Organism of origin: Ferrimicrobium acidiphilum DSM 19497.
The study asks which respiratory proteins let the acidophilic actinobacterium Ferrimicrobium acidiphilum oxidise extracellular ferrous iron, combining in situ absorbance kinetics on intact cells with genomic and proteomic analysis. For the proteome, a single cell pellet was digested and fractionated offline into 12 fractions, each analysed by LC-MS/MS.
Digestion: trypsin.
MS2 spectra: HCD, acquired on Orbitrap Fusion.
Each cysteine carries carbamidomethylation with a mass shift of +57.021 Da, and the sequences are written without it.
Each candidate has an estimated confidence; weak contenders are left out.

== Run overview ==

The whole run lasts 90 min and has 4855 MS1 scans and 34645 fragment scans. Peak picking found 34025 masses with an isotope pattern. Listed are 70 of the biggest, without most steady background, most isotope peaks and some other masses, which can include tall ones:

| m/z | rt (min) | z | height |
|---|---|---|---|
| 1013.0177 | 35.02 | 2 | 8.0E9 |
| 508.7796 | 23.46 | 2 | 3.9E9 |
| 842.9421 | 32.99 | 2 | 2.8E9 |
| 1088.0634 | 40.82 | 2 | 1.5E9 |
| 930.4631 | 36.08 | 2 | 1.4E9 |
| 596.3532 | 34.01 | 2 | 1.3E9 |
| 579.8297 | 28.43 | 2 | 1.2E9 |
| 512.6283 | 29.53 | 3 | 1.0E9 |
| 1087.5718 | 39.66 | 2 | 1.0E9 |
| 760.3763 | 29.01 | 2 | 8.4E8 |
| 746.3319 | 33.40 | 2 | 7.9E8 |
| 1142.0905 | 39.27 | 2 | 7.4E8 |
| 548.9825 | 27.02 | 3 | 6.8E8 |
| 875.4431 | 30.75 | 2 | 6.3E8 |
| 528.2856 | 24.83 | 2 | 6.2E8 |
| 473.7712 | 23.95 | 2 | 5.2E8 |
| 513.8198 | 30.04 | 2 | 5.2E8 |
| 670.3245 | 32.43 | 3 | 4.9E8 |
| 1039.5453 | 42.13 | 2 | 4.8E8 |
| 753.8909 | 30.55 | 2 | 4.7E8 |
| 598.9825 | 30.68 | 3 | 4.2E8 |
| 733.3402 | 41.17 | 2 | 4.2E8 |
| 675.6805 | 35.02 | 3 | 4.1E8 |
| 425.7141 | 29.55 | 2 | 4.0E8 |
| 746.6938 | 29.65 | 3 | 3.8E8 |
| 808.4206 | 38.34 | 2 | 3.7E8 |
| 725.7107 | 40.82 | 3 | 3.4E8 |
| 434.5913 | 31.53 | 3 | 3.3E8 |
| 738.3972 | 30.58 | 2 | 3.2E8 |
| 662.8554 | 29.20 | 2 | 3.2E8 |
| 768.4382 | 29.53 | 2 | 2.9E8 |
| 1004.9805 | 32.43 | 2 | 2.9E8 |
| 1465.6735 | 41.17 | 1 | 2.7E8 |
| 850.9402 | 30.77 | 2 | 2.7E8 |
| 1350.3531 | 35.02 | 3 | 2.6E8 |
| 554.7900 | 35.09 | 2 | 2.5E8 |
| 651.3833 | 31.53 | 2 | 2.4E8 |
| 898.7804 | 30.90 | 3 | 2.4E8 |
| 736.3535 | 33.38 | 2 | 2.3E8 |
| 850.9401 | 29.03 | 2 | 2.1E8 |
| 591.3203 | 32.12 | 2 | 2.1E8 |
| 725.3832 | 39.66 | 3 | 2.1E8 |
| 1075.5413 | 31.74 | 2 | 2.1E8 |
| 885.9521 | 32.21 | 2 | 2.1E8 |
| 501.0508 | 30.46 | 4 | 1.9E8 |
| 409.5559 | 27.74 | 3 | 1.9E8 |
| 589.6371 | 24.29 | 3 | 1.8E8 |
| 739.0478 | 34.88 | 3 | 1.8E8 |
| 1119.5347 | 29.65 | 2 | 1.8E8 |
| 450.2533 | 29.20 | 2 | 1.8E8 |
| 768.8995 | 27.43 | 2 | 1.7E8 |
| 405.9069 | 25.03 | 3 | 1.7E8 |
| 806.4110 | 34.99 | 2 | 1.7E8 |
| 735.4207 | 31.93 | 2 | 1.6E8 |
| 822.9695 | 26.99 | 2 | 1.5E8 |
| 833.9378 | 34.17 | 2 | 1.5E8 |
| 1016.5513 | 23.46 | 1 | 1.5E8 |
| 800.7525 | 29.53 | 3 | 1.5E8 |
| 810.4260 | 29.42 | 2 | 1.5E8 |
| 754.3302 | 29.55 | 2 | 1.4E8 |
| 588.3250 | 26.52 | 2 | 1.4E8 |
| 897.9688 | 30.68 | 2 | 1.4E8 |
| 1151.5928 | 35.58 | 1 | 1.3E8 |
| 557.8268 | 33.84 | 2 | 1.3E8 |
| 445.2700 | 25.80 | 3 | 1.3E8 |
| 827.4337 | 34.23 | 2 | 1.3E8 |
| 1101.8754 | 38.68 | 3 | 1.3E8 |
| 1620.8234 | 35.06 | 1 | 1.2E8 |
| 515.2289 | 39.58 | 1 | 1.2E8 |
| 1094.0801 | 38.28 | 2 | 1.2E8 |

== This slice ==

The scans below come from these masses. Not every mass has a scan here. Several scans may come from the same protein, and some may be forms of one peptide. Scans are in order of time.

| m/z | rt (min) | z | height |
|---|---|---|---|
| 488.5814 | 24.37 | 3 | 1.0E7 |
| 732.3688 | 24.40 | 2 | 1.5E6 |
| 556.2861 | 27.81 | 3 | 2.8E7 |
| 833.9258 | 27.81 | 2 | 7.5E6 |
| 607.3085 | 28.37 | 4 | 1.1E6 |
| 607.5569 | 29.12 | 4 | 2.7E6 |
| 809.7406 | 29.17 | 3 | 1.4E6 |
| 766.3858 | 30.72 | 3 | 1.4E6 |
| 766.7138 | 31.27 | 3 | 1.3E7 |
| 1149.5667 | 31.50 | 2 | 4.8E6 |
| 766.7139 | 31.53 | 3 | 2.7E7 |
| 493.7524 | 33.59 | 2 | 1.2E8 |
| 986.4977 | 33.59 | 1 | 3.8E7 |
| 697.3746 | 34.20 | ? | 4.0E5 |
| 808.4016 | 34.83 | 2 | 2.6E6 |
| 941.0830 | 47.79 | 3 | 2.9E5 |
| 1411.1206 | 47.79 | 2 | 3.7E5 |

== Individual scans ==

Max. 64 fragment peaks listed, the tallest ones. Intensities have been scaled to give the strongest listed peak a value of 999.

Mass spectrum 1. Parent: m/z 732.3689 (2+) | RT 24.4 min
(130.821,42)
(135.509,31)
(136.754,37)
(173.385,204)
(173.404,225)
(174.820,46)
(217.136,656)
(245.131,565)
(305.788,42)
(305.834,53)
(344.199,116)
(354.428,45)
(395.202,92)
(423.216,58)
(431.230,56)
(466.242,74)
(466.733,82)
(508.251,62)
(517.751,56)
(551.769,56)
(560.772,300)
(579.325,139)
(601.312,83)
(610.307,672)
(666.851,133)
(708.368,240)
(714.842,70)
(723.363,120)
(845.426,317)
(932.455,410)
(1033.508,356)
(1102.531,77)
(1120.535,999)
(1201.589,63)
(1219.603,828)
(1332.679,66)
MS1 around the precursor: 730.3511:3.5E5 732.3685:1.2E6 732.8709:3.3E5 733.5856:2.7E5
Ranking:
  MIVSTSHELAGYR - very strong
Protein: UPF0145 protein FEAC_18460 (FEAC_18460, A0A0D8FVT5)
Peak labels: {"217.14": "a2", "245.13": "b2", "344.20": "b3", "395.20": "y3", "423.22": "y7++", "431.23": "b4", "466.24": "y4", "466.73": "y8++", "508.25": "y9-H2O++", "551.77": "y10-H2O++", "560.77": "y10++", "579.33": "y5", "610.31": "y11++", "666.85": "y12++", "708.37": "y6", "723.36": "precursor-H2O++", "845.43": "y7", "932.46": "y8", "1033.51": "y9", "1102.53": "y10-H2O", "1120.54": "y10", "1201.59": "y11-H2O", "1219.60": "y11", "1332.68": "y12"}

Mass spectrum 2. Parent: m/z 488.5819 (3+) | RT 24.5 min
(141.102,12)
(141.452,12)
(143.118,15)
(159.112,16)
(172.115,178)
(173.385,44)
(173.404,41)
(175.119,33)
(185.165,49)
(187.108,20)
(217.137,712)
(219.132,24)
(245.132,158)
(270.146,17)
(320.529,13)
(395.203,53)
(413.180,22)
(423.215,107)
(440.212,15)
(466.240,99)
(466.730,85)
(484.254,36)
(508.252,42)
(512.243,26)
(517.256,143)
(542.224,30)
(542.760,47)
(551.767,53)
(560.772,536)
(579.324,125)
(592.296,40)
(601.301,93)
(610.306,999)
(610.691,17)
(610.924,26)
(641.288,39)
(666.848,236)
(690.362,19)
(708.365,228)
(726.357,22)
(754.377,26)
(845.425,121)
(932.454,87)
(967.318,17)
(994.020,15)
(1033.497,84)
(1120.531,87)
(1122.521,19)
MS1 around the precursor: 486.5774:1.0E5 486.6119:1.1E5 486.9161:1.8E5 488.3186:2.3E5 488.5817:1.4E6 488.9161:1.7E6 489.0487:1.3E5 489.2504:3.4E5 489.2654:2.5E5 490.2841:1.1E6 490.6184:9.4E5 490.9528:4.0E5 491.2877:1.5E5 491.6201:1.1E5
Same neutral mass as scan 1, in a different charge state and at about the same time. Recurring here: scan 1's y7++, y8, y8++, y9, y10, y10++, y11++ and y12++.
Ranking:
  MIVSTSHELAGYR - very strong
Protein: UPF0145 protein FEAC_18460 (FEAC_18460, A0A0D8FVT5)
Peak labels: {"159.11": "VS-CO internal", "175.12": "y1", "187.11": "VS internal", "217.14": "a2", "245.13": "b2", "395.20": "y3", "413.18": "STSH internal", "423.22": "y7++", "466.24": "y4", "466.73": "y8++", "508.25": "y9-H2O++", "517.26": "y9++", "551.77": "y10-H2O++", "560.77": "y10++", "579.32": "y5", "601.30": "b6-H2O", "610.31": "y11++", "666.85": "y12++", "690.36": "y6-H2O", "708.37": "y6", "845.43": "y7", "932.45": "y8", "1033.50": "y9", "1120.53": "y10"}

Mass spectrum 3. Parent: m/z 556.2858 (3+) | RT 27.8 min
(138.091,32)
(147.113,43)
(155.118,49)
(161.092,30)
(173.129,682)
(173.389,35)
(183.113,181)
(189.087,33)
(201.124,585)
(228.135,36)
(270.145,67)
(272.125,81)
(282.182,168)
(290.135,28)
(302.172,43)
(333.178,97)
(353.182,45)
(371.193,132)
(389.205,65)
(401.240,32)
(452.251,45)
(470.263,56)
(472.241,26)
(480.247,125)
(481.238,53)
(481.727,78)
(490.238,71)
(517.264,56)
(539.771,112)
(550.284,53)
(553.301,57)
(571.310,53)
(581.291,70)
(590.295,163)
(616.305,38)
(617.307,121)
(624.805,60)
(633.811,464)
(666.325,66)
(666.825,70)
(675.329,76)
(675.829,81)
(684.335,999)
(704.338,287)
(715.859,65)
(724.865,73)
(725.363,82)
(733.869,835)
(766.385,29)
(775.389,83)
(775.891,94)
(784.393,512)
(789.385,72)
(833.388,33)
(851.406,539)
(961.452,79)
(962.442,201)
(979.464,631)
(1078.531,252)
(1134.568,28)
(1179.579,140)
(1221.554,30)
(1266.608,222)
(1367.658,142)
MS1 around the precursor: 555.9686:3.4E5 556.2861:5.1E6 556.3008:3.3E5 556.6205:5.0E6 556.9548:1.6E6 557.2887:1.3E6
Ranking:
  VTVTSTVQFSHFGEK - very strong
Protein: Lipoprotein (FEAC_11280, A0A0D8FV87)
Peak labels: {"147.11": "y1", "161.09": "TS-CO internal", "173.13": "a2", "183.11": "b2-H2O", "189.09": "TS internal", "201.12": "b2", "228.14": "VQ internal", "272.13": "TST-H2O internal", "282.18": "b3-H2O", "290.14": "TST internal", "302.17": "TVT internal", "333.18": "y3", "389.21": "TVTS internal", "401.24": "b4", "470.26": "b5-H2O", "480.25": "y4", "481.73": "y8-NH3++", "490.24": "y8++", "539.77": "y9++", "550.28": "precursor-H2O+++", "571.31": "b6-H2O", "581.29": "y10-H2O++", "590.30": "y10++", "617.31": "y5", "624.81": "y11-H2O++", "633.81": "y11++", "675.33": "y12-H2O++", "675.83": "y12-H2O++ iso1", "684.34": "y12++", "704.34": "y6", "724.87": "y13-H2O++", "725.36": "y13-H2O++ iso1", "733.87": "y13++", "775.39": "y14-H2O++", "775.89": "y14-H2O++ iso1", "784.39": "y14++", "851.41": "y7", "961.45": "y8-H2O", "962.44": "y8-NH3", "979.46": "y8", "1078.53": "y9", "1179.58": "y10", "1266.61": "y11", "1367.66": "y12"}

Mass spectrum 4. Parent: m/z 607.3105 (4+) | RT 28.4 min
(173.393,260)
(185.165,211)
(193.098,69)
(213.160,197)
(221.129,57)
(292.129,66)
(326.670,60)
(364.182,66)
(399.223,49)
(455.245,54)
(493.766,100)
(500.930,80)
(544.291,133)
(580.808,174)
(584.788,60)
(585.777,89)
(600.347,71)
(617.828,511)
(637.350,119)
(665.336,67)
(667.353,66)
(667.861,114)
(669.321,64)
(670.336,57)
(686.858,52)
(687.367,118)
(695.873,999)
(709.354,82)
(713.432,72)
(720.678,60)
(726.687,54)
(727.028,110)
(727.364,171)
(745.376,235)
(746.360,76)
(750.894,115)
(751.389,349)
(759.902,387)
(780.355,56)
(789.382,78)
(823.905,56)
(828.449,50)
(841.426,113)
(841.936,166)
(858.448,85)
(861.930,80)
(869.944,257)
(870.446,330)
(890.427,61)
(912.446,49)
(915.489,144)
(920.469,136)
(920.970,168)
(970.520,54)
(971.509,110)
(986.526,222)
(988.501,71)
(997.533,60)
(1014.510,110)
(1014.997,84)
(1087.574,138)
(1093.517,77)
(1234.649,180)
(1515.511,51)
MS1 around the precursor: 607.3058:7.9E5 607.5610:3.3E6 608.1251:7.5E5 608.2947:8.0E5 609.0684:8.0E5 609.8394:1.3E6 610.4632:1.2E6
Ranking:
  VLGQ(deam)STTGYQGVFTASDLSTHKK - strong
Protein: Lipoprotein (FEAC_11280, A0A0D8FV87)
Peak labels: {"185.17": "a2", "213.16": "b2", "292.13": "YQ internal", "399.22": "b4", "493.77": "y9++", "544.29": "y10++", "600.35": "y5", "617.83": "y11++", "667.35": "y12++", "670.34": "b7-H2O", "686.86": "y13-H2O++", "687.37": "y13-NH3++", "695.87": "y13++", "713.43": "y6", "727.36": "b8-H2O", "745.38": "b8", "750.89": "y14-H2O++", "751.39": "y14-NH3++", "759.90": "y14++", "828.45": "y7", "841.43": "y15++", "869.94": "y16++", "870.45": "y16++ iso1", "890.43": "b9-H2O", "915.49": "y8", "920.47": "y17++", "920.97": "y17++ iso1", "986.53": "y9", "1014.51": "y19++", "1087.57": "y10", "1093.52": "b11", "1234.65": "y11"}

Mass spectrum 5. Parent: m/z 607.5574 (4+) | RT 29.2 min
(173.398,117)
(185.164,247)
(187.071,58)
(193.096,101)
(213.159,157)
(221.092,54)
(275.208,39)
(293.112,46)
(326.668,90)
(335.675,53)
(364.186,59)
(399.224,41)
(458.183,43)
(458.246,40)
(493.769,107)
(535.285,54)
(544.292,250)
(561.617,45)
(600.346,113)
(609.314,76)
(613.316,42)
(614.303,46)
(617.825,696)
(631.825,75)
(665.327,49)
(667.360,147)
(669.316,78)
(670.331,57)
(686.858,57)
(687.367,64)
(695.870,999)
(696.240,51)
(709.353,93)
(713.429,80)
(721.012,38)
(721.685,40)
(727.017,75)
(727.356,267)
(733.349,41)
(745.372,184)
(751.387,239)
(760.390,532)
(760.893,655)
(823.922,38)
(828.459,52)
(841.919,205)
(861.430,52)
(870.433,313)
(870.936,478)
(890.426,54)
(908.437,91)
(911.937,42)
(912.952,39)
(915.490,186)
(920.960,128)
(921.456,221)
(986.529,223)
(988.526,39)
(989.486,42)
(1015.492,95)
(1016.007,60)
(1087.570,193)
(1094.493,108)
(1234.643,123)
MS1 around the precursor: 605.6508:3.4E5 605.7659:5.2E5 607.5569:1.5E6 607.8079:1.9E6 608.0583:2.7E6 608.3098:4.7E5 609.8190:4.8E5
Relative to scan 4, this peptide measures about 0.99 Da heavier. Shared peaks include scan 4's y9, y9++, y10, y10++, y11, y11++, y12++ and y13++. Moved by the same mass, divided by the ion's charge: that scan's b11 to 1094.49, y14++ to 760.39, y15++ to 841.92, y16++ to 870.43, y17++ to 920.96.
Ranking:
  VLGQ(deam)STTGYQ(deam)GVFTASDLSTHKK - strong
Protein: Lipoprotein (FEAC_11280, A0A0D8FV87)
Peak labels: {"185.16": "a2", "187.07": "GQ(deam) internal", "193.10": "GY-CO internal", "213.16": "b2", "221.09": "GY internal", "275.21": "y2", "293.11": "YQ(deam) internal", "399.22": "b4", "458.25": "y8++", "493.77": "y9++", "535.29": "y10-H2O++", "544.29": "y10++", "561.62": "y15+++", "600.35": "y5", "609.31": "y11-NH3++", "614.30": "y17+++", "617.83": "y11++", "667.36": "y12++", "686.86": "y13-H2O++", "695.87": "y13++", "713.43": "y6", "727.36": "b8-H2O", "745.37": "b8", "751.39": "y14-H2O++", "760.39": "y14++", "760.89": "y14++ iso1", "828.46": "y7", "841.92": "y15++", "861.43": "y16-H2O++", "870.43": "y16++", "870.94": "y16++ iso1", "890.43": "b9-H2O", "908.44": "b9", "915.49": "y8", "920.96": "y17++", "921.46": "y17++ iso1", "986.53": "y9", "1087.57": "y10", "1094.49": "b11", "1234.64": "y11"}

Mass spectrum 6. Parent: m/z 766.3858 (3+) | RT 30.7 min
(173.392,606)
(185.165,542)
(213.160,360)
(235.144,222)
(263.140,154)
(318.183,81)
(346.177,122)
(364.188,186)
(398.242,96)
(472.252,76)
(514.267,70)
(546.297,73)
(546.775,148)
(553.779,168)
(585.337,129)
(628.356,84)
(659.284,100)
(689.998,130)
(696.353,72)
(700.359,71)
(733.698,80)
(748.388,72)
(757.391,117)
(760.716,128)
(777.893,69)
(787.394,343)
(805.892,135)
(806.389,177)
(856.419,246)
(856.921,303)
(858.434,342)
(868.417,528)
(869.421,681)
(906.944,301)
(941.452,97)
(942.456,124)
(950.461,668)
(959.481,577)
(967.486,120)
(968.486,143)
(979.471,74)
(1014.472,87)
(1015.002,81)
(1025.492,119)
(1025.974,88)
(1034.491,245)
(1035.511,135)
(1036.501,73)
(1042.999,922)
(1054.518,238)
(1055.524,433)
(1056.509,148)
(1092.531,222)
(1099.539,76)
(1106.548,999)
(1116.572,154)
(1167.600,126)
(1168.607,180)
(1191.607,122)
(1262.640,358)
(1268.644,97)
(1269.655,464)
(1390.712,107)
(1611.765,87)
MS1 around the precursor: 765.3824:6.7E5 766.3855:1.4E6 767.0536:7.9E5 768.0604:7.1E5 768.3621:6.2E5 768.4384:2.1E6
Ranking:
  VLGQSTTGYQGVFTASDLSTHK - very strong
Protein: Lipoprotein (FEAC_11280, A0A0D8FV87)
Peak labels: {"185.17": "a2", "213.16": "b2", "398.24": "b4", "472.25": "y4", "553.78": "y10++", "585.34": "y5", "700.36": "y6", "760.72": "precursor-NH3+++", "787.39": "y7", "805.89": "y15++", "806.39": "y15++ iso1", "856.42": "y16++", "856.92": "y16++ iso1", "858.43": "y8", "906.94": "y17++", "942.46": "y9-NH3", "950.46": "y18++", "959.48": "y9", "1034.49": "y20-NH3++", "1035.51": "b10", "1043.00": "y20++", "1092.53": "b11", "1099.54": "y21++", "1106.55": "y10", "1191.61": "b12", "1262.64": "y12", "1390.71": "y13"}

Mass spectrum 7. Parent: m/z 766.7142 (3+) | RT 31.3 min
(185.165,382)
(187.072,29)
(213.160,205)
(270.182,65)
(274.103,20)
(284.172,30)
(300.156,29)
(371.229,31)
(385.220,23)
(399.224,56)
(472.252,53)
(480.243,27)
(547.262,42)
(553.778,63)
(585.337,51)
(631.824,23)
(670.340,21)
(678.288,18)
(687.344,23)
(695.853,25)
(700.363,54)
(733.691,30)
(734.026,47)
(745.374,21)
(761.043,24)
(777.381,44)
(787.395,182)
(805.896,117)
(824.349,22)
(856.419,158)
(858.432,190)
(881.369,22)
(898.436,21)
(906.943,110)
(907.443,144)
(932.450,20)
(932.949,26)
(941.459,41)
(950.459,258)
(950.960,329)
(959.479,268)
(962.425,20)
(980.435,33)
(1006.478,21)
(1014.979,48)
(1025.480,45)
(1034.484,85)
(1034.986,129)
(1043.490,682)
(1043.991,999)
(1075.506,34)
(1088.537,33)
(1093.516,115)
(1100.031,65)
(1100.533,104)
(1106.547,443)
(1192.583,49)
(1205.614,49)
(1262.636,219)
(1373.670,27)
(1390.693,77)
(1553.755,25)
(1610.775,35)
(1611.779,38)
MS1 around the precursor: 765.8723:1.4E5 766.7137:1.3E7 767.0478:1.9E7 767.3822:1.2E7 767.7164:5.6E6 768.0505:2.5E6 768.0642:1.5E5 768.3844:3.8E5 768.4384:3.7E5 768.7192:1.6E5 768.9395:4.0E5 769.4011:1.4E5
Relative to scan 6, the neutral mass is about 0.99 Da heavier. The peaks in common include that scan's y10, y10++, y12, y13, y15++, y16++, y17++ and y18++. Moved by the same mass, divided by the ion's charge: scan 6's b4 to 399.22, b11 to 1093.52, b12 to 1192.58, y20++ to 1043.49, y21++ to 1100.03.
Ranking:
  VLGQ(deam)STTGYQGVFTASDLSTHK - very strong
Protein: Lipoprotein (FEAC_11280, A0A0D8FV87)
Peak labels: {"185.17": "a2", "187.07": "GQ(deam) internal", "213.16": "b2", "270.18": "b3", "274.10": "GQ(deam)S internal", "284.17": "y2", "300.16": "LGQ(deam) internal", "371.23": "a4", "385.22": "y3", "399.22": "b4", "472.25": "y4", "480.24": "y9++", "553.78": "y10++", "585.34": "y5", "631.82": "y12++", "670.34": "b7-H2O", "687.34": "y13-NH3++", "695.85": "y13++", "700.36": "y6", "733.69": "y21+++", "734.03": "y21+++ iso1", "745.37": "b8", "761.04": "precursor-NH3+++", "777.38": "y14++", "787.40": "y7", "805.90": "y15++", "856.42": "y16++", "858.43": "y8", "898.44": "y17-NH3++", "906.94": "y17++", "907.44": "y17++ iso1", "950.46": "y18++", "950.96": "y18++ iso1", "959.48": "y9", "1014.98": "y19++", "1034.48": "y20-H2O++", "1034.99": "y20-NH3++", "1043.49": "y20++", "1043.99": "y20++ iso1", "1075.51": "b11-H2O", "1088.54": "y10-H2O", "1093.52": "b11", "1100.03": "y21++", "1100.53": "y21++ iso1", "1106.55": "y10", "1192.58": "b12", "1205.61": "y11", "1262.64": "y12", "1373.67": "y13-NH3", "1390.69": "y13", "1553.76": "y14", "1610.78": "y15", "1611.78": "y15 iso1"}

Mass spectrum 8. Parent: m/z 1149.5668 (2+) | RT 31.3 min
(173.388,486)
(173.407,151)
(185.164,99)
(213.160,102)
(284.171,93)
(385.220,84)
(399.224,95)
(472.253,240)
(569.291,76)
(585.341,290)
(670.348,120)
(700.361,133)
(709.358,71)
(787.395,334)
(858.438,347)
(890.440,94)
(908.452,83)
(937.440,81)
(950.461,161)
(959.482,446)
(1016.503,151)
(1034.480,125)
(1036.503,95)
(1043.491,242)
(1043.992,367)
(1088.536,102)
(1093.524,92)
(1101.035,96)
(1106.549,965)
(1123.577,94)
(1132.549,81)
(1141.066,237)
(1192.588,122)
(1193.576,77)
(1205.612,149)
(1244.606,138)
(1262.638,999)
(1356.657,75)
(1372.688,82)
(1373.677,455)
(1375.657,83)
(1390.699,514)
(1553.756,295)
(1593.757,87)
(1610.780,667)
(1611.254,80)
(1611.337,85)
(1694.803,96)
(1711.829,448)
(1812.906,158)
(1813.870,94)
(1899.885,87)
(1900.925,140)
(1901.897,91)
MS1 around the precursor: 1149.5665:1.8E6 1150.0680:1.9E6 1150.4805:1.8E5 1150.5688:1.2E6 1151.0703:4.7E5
The same neutral mass as scan 7, in a different charge state and at about the same time. Shared peaks include scan 7's y10, y11, y12, y13, y14, y15, y18++ and y20++.
Ranking:
  VLGQ(deam)STTGYQGVFTASDLSTHK - strong
Protein: Lipoprotein (FEAC_11280, A0A0D8FV87)
Peak labels: {"185.16": "a2", "213.16": "b2", "284.17": "y2", "385.22": "y3", "399.22": "b4", "472.25": "y4", "569.29": "b6-H2O", "585.34": "y5", "670.35": "b7-H2O", "700.36": "y6", "787.40": "y7", "858.44": "y8", "950.46": "y18++", "959.48": "y9", "1034.48": "y20-H2O++", "1036.50": "b10", "1043.49": "y20++", "1043.99": "y20++ iso1", "1088.54": "y10-H2O", "1093.52": "b11", "1106.55": "y10", "1141.07": "precursor-NH3++", "1192.59": "b12", "1205.61": "y11", "1262.64": "y12", "1372.69": "y13-H2O", "1373.68": "y13-NH3", "1390.70": "y13", "1553.76": "y14", "1593.76": "y15-NH3", "1610.78": "y15", "1694.80": "y16-NH3", "1711.83": "y16"}

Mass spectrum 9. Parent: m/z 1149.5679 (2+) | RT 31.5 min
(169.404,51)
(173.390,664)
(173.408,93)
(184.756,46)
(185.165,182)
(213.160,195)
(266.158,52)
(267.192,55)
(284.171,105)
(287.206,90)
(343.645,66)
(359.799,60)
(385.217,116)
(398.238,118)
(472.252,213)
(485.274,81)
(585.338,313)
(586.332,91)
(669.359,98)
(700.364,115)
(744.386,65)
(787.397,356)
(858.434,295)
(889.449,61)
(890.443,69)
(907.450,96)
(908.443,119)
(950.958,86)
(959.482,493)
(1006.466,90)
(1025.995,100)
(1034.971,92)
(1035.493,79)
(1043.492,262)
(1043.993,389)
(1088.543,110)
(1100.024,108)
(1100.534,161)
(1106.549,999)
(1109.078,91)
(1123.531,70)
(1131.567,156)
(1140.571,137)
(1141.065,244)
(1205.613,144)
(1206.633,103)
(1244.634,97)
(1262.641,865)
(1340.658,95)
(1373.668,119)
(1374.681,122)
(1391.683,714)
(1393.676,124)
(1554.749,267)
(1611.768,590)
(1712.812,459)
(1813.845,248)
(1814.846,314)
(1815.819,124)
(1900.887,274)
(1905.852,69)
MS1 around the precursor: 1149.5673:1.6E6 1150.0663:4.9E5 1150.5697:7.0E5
Same neutral mass as scan 7, in a different charge state and at about the same time. A modification may sit on another residue here, which would move the fragments between the two sites. Recurring here: that scan's y7, y8, y9, y10, y11, y12, y20++ and y21++.
Ranking:
  VLGQSTTGYQ(deam)GVFTASDLSTHK - very strong
Protein: Lipoprotein (FEAC_11280, A0A0D8FV87)
Peak labels: {"185.17": "a2", "213.16": "b2", "284.17": "y2", "385.22": "y3", "398.24": "b4", "472.25": "y4", "485.27": "b5", "585.34": "y5", "669.36": "b7-H2O", "700.36": "y6", "744.39": "b8", "787.40": "y7", "858.43": "y8", "889.45": "b9-H2O", "907.45": "b9", "950.96": "y18++", "959.48": "y9", "1006.47": "y19-NH3++", "1034.97": "y20-NH3++", "1043.49": "y20++", "1043.99": "y20++ iso1", "1088.54": "y10-H2O", "1100.02": "y21++", "1100.53": "y21++ iso1", "1106.55": "y10", "1140.57": "precursor-H2O++", "1141.07": "precursor-NH3++", "1205.61": "y11", "1244.63": "y12-H2O", "1262.64": "y12", "1373.67": "y13-H2O", "1374.68": "y13-H2O iso1", "1391.68": "y13", "1554.75": "y14", "1611.77": "y15", "1712.81": "y16", "1813.85": "y17", "1814.85": "y17 iso1", "1900.89": "y18"}

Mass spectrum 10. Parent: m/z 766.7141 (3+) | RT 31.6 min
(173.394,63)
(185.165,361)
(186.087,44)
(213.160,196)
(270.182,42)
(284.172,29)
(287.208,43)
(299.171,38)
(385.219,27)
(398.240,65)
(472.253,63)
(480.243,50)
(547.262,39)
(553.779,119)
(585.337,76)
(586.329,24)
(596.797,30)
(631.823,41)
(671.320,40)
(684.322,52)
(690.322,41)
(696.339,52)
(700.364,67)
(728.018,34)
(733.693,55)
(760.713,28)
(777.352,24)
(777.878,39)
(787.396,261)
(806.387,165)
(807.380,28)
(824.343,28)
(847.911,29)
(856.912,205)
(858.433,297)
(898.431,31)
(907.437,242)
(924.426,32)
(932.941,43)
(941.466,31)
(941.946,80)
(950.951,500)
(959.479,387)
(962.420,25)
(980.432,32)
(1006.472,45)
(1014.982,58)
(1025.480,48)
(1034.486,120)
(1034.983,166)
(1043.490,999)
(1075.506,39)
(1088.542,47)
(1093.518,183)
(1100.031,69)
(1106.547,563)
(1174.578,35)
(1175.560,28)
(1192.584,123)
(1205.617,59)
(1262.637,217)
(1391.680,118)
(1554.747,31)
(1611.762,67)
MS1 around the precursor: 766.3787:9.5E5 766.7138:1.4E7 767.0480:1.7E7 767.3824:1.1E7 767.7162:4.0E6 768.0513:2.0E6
Same precursor as scan 7 and at about the same time. A modification may sit on another residue here, which would move the fragments between the two sites. Shared peaks include scan 7's y10++, y11, y12, y12++, y19++, y20++, y21++ and y21+++.
Ranking:
  VLGQSTTGYQ(deam)GVFTASDLSTHK - very strong
Protein: Lipoprotein (FEAC_11280, A0A0D8FV87)
Peak labels: {"185.17": "a2", "186.09": "GQ internal", "213.16": "b2", "270.18": "b3", "284.17": "y2", "299.17": "LGQ internal", "385.22": "y3", "398.24": "b4", "472.25": "y4", "480.24": "y9++", "553.78": "y10++", "585.34": "y5", "631.82": "y12++", "696.34": "y13++", "700.36": "y6", "733.69": "y21+++", "760.71": "precursor-H2O+++", "777.88": "y14++", "787.40": "y7", "806.39": "y15++", "847.91": "y16-H2O++", "856.91": "y16++", "858.43": "y8", "898.43": "y17-H2O++", "941.47": "y9-H2O", "941.95": "y18-H2O++", "950.95": "y18++", "959.48": "y9", "1006.47": "y19-NH3++", "1014.98": "y19++", "1034.49": "y20-H2O++", "1034.98": "y20-NH3++", "1043.49": "y20++", "1075.51": "b11-H2O", "1088.54": "y10-H2O", "1093.52": "b11", "1100.03": "y21++", "1106.55": "y10", "1174.58": "b12-H2O", "1175.56": "b12-NH3", "1192.58": "b12", "1205.62": "y11", "1262.64": "y12", "1391.68": "y13", "1554.75": "y14", "1611.76": "y15"}

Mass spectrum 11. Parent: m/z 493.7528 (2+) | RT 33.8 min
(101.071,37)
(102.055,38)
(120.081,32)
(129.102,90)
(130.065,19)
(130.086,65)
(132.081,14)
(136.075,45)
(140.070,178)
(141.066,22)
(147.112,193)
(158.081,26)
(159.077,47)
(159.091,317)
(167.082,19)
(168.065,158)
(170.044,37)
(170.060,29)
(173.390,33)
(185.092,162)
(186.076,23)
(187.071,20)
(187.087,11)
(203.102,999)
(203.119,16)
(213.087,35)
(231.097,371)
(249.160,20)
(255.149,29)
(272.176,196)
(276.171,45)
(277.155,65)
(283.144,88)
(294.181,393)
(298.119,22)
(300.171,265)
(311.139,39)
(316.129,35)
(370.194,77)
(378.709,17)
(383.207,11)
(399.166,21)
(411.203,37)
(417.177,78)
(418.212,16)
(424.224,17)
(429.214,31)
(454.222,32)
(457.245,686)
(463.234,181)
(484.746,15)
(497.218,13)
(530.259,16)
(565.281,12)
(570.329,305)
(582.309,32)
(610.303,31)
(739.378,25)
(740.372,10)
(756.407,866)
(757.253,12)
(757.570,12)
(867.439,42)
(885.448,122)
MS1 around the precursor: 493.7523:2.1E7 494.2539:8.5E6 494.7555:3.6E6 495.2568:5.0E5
Ranking:
  TEWIYFK - very strong
Protein: Lipoprotein (FEAC_11280, A0A0D8FV87)
Peak labels: {"102.06": "imm(E)", "120.08": "imm(F)", "129.10": "y1-H2O", "130.09": "y1-NH3", "136.08": "imm(Y)", "147.11": "y1", "159.09": "imm(W)", "203.10": "a2", "213.09": "b2-H2O", "231.10": "b2", "272.18": "WI-CO internal", "276.17": "y2-H2O", "277.16": "y2-NH3", "283.14": "YF-CO internal", "294.18": "y2", "298.12": "EW-H2O internal", "300.17": "WI internal", "311.14": "YF internal", "316.13": "EW internal", "370.19": "y5-NH3++", "378.71": "y5++", "399.17": "b3-H2O", "411.20": "EWI-H2O internal", "417.18": "b3", "424.22": "IYF internal", "429.21": "EWI internal", "457.25": "y3", "463.23": "WIY internal", "484.75": "precursor-H2O++", "530.26": "b4", "570.33": "y4", "610.30": "WIYF internal", "739.38": "y5-NH3", "756.41": "y5", "867.44": "y6-H2O", "885.45": "y6"}

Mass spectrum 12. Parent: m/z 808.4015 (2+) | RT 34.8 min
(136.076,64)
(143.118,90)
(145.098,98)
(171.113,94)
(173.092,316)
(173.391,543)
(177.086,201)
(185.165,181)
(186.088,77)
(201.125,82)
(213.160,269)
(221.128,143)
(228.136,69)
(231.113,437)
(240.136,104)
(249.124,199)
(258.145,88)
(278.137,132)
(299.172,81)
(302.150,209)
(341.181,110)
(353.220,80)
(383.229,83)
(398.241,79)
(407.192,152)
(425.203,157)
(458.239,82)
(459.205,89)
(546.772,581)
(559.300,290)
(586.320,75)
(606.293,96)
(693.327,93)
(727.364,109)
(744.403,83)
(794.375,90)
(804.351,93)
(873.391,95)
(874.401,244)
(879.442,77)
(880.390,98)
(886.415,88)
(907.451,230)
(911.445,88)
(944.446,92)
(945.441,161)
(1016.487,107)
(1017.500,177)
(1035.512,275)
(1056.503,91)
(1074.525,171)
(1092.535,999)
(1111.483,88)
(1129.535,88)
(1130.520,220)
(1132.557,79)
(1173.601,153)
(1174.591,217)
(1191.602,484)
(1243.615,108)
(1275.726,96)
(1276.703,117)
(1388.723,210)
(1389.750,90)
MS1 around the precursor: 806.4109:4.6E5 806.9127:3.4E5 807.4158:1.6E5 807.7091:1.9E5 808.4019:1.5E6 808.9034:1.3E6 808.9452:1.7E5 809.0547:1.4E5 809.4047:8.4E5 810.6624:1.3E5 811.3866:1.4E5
Relative to scan 6, this peptide measures about 681.35 Da lighter. Shared peaks include that scan's b2, b4, b10, b11 and b12. Moved by the same mass: scan 6's y8 to 177.09 (y2 here), y9 to 278.14 (y3 here), y10 to 425.20 (y4 here).
Ranking:
  VLGQSTTGYQGVFTAS - very strong
Protein: Lipoprotein (FEAC_11280, A0A0D8FV87)
Peak labels: {"136.08": "imm(Y)", "177.09": "y2", "185.17": "a2", "213.16": "b2", "278.14": "y3", "299.17": "LGQ internal", "398.24": "b4", "407.19": "y4-H2O", "425.20": "y4", "586.32": "b6", "727.36": "b8-NH3", "907.45": "b9", "1017.50": "b10-H2O", "1035.51": "b10", "1074.53": "b11-H2O", "1092.54": "b11", "1173.60": "b12-H2O", "1191.60": "b12"}

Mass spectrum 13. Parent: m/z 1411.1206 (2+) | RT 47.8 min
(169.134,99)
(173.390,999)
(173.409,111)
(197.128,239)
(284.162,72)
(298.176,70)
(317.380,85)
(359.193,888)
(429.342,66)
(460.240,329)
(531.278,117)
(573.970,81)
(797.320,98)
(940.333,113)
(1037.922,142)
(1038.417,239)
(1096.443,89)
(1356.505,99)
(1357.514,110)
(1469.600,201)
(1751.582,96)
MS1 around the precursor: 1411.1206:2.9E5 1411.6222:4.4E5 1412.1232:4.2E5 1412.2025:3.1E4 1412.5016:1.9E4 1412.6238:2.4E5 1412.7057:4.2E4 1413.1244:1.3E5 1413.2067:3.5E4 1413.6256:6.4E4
Ranking:
  FDTSEMGGDWTEICAYGTAVVATPVSG - weak
Protein: UPF0145 protein FEAC_18460 (FEAC_18460, A0A0D8FVT5), if the peptide is right
Peak labels: {"169.13": "PV-CO internal", "197.13": "PV internal", "284.16": "PVS internal", "298.18": "TPV internal", "359.19": "y4", "460.24": "y5", "531.28": "y6", "940.33": "b9", "1356.51": "b12", "1357.51": "b12 iso1", "1469.60": "b13"}

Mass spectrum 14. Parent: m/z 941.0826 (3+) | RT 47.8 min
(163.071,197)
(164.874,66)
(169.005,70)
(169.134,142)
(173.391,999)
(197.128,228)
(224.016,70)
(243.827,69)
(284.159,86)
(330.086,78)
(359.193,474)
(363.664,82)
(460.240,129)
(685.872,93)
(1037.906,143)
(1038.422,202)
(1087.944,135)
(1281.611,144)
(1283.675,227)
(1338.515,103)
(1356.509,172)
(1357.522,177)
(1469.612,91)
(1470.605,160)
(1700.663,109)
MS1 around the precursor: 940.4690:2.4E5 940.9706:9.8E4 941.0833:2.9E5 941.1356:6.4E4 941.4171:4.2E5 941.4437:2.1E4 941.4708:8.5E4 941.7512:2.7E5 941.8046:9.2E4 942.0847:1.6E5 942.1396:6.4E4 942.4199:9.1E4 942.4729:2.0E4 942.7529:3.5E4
Ranking:
  FDTSEMGGDWTEICAYGTAVVATPVSG - weak
Protein: UPF0145 protein FEAC_18460 (FEAC_18460, A0A0D8FVT5), if the peptide is right
Peak labels: {"163.07": "y2", "284.16": "PVS internal", "359.19": "y4", "460.24": "y5", "1338.52": "b12-H2O", "1356.51": "b12", "1357.52": "b12 iso1", "1469.61": "b13", "1470.61": "b13 iso1", "1700.66": "b15"}

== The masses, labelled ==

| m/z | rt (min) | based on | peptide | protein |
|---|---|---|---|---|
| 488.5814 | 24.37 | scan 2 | MIVSTSHELAGYR | UPF0145 protein FEAC_18460 (A0A0D8FVT5) |
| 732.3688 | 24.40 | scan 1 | MIVSTSHELAGYR | UPF0145 protein FEAC_18460 (A0A0D8FVT5) |
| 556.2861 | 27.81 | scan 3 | VTVTSTVQFSHFGEK | Lipoprotein (A0A0D8FV87) |
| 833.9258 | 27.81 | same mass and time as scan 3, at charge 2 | VTVTSTVQFSHFGEK | Lipoprotein (A0A0D8FV87) |
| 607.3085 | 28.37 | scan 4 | VLGQ(deam)STTGYQGVFTASDLSTHKK | Lipoprotein (A0A0D8FV87) |
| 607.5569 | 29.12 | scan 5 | VLGQ(deam)STTGYQ(deam)GVFTASDLSTHKK | Lipoprotein (A0A0D8FV87) |
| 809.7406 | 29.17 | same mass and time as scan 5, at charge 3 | VLGQ(deam)STTGYQ(deam)GVFTASDLSTHKK | Lipoprotein (A0A0D8FV87) |
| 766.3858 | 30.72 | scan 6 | VLGQSTTGYQGVFTASDLSTHK | Lipoprotein (A0A0D8FV87) |
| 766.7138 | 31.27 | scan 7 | VLGQ(deam)STTGYQGVFTASDLSTHK | Lipoprotein (A0A0D8FV87) |
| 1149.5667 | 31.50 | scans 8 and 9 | VLGQSTTGYQ(deam)GVFTASDLSTHK | Lipoprotein (A0A0D8FV87) |
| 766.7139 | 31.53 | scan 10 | VLGQSTTGYQ(deam)GVFTASDLSTHK | Lipoprotein (A0A0D8FV87) |
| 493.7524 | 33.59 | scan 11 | TEWIYFK | Lipoprotein (A0A0D8FV87) |
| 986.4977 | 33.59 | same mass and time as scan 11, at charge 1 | TEWIYFK | Lipoprotein (A0A0D8FV87) |
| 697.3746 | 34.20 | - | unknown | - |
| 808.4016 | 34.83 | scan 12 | VLGQSTTGYQGVFTAS | Lipoprotein (A0A0D8FV87) |
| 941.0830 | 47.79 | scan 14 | FDTSEMGGDWTEICAYGTAVVATPVSG (uncertain) | UPF0145 protein FEAC_18460 (A0A0D8FVT5), if the peptide is right |
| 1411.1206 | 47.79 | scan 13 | FDTSEMGGDWTEICAYGTAVVATPVSG (uncertain) | UPF0145 protein FEAC_18460 (A0A0D8FVT5), if the peptide is right |

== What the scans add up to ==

- Scans 3, 4, 5, 6, 7, 8, 9, 10, 11 and 12: 5 peptides of Lipoprotein (FEAC_11280, A0A0D8FV87). These scans cover residues 97-103, 139-161 and 205-219 of its 236 residues.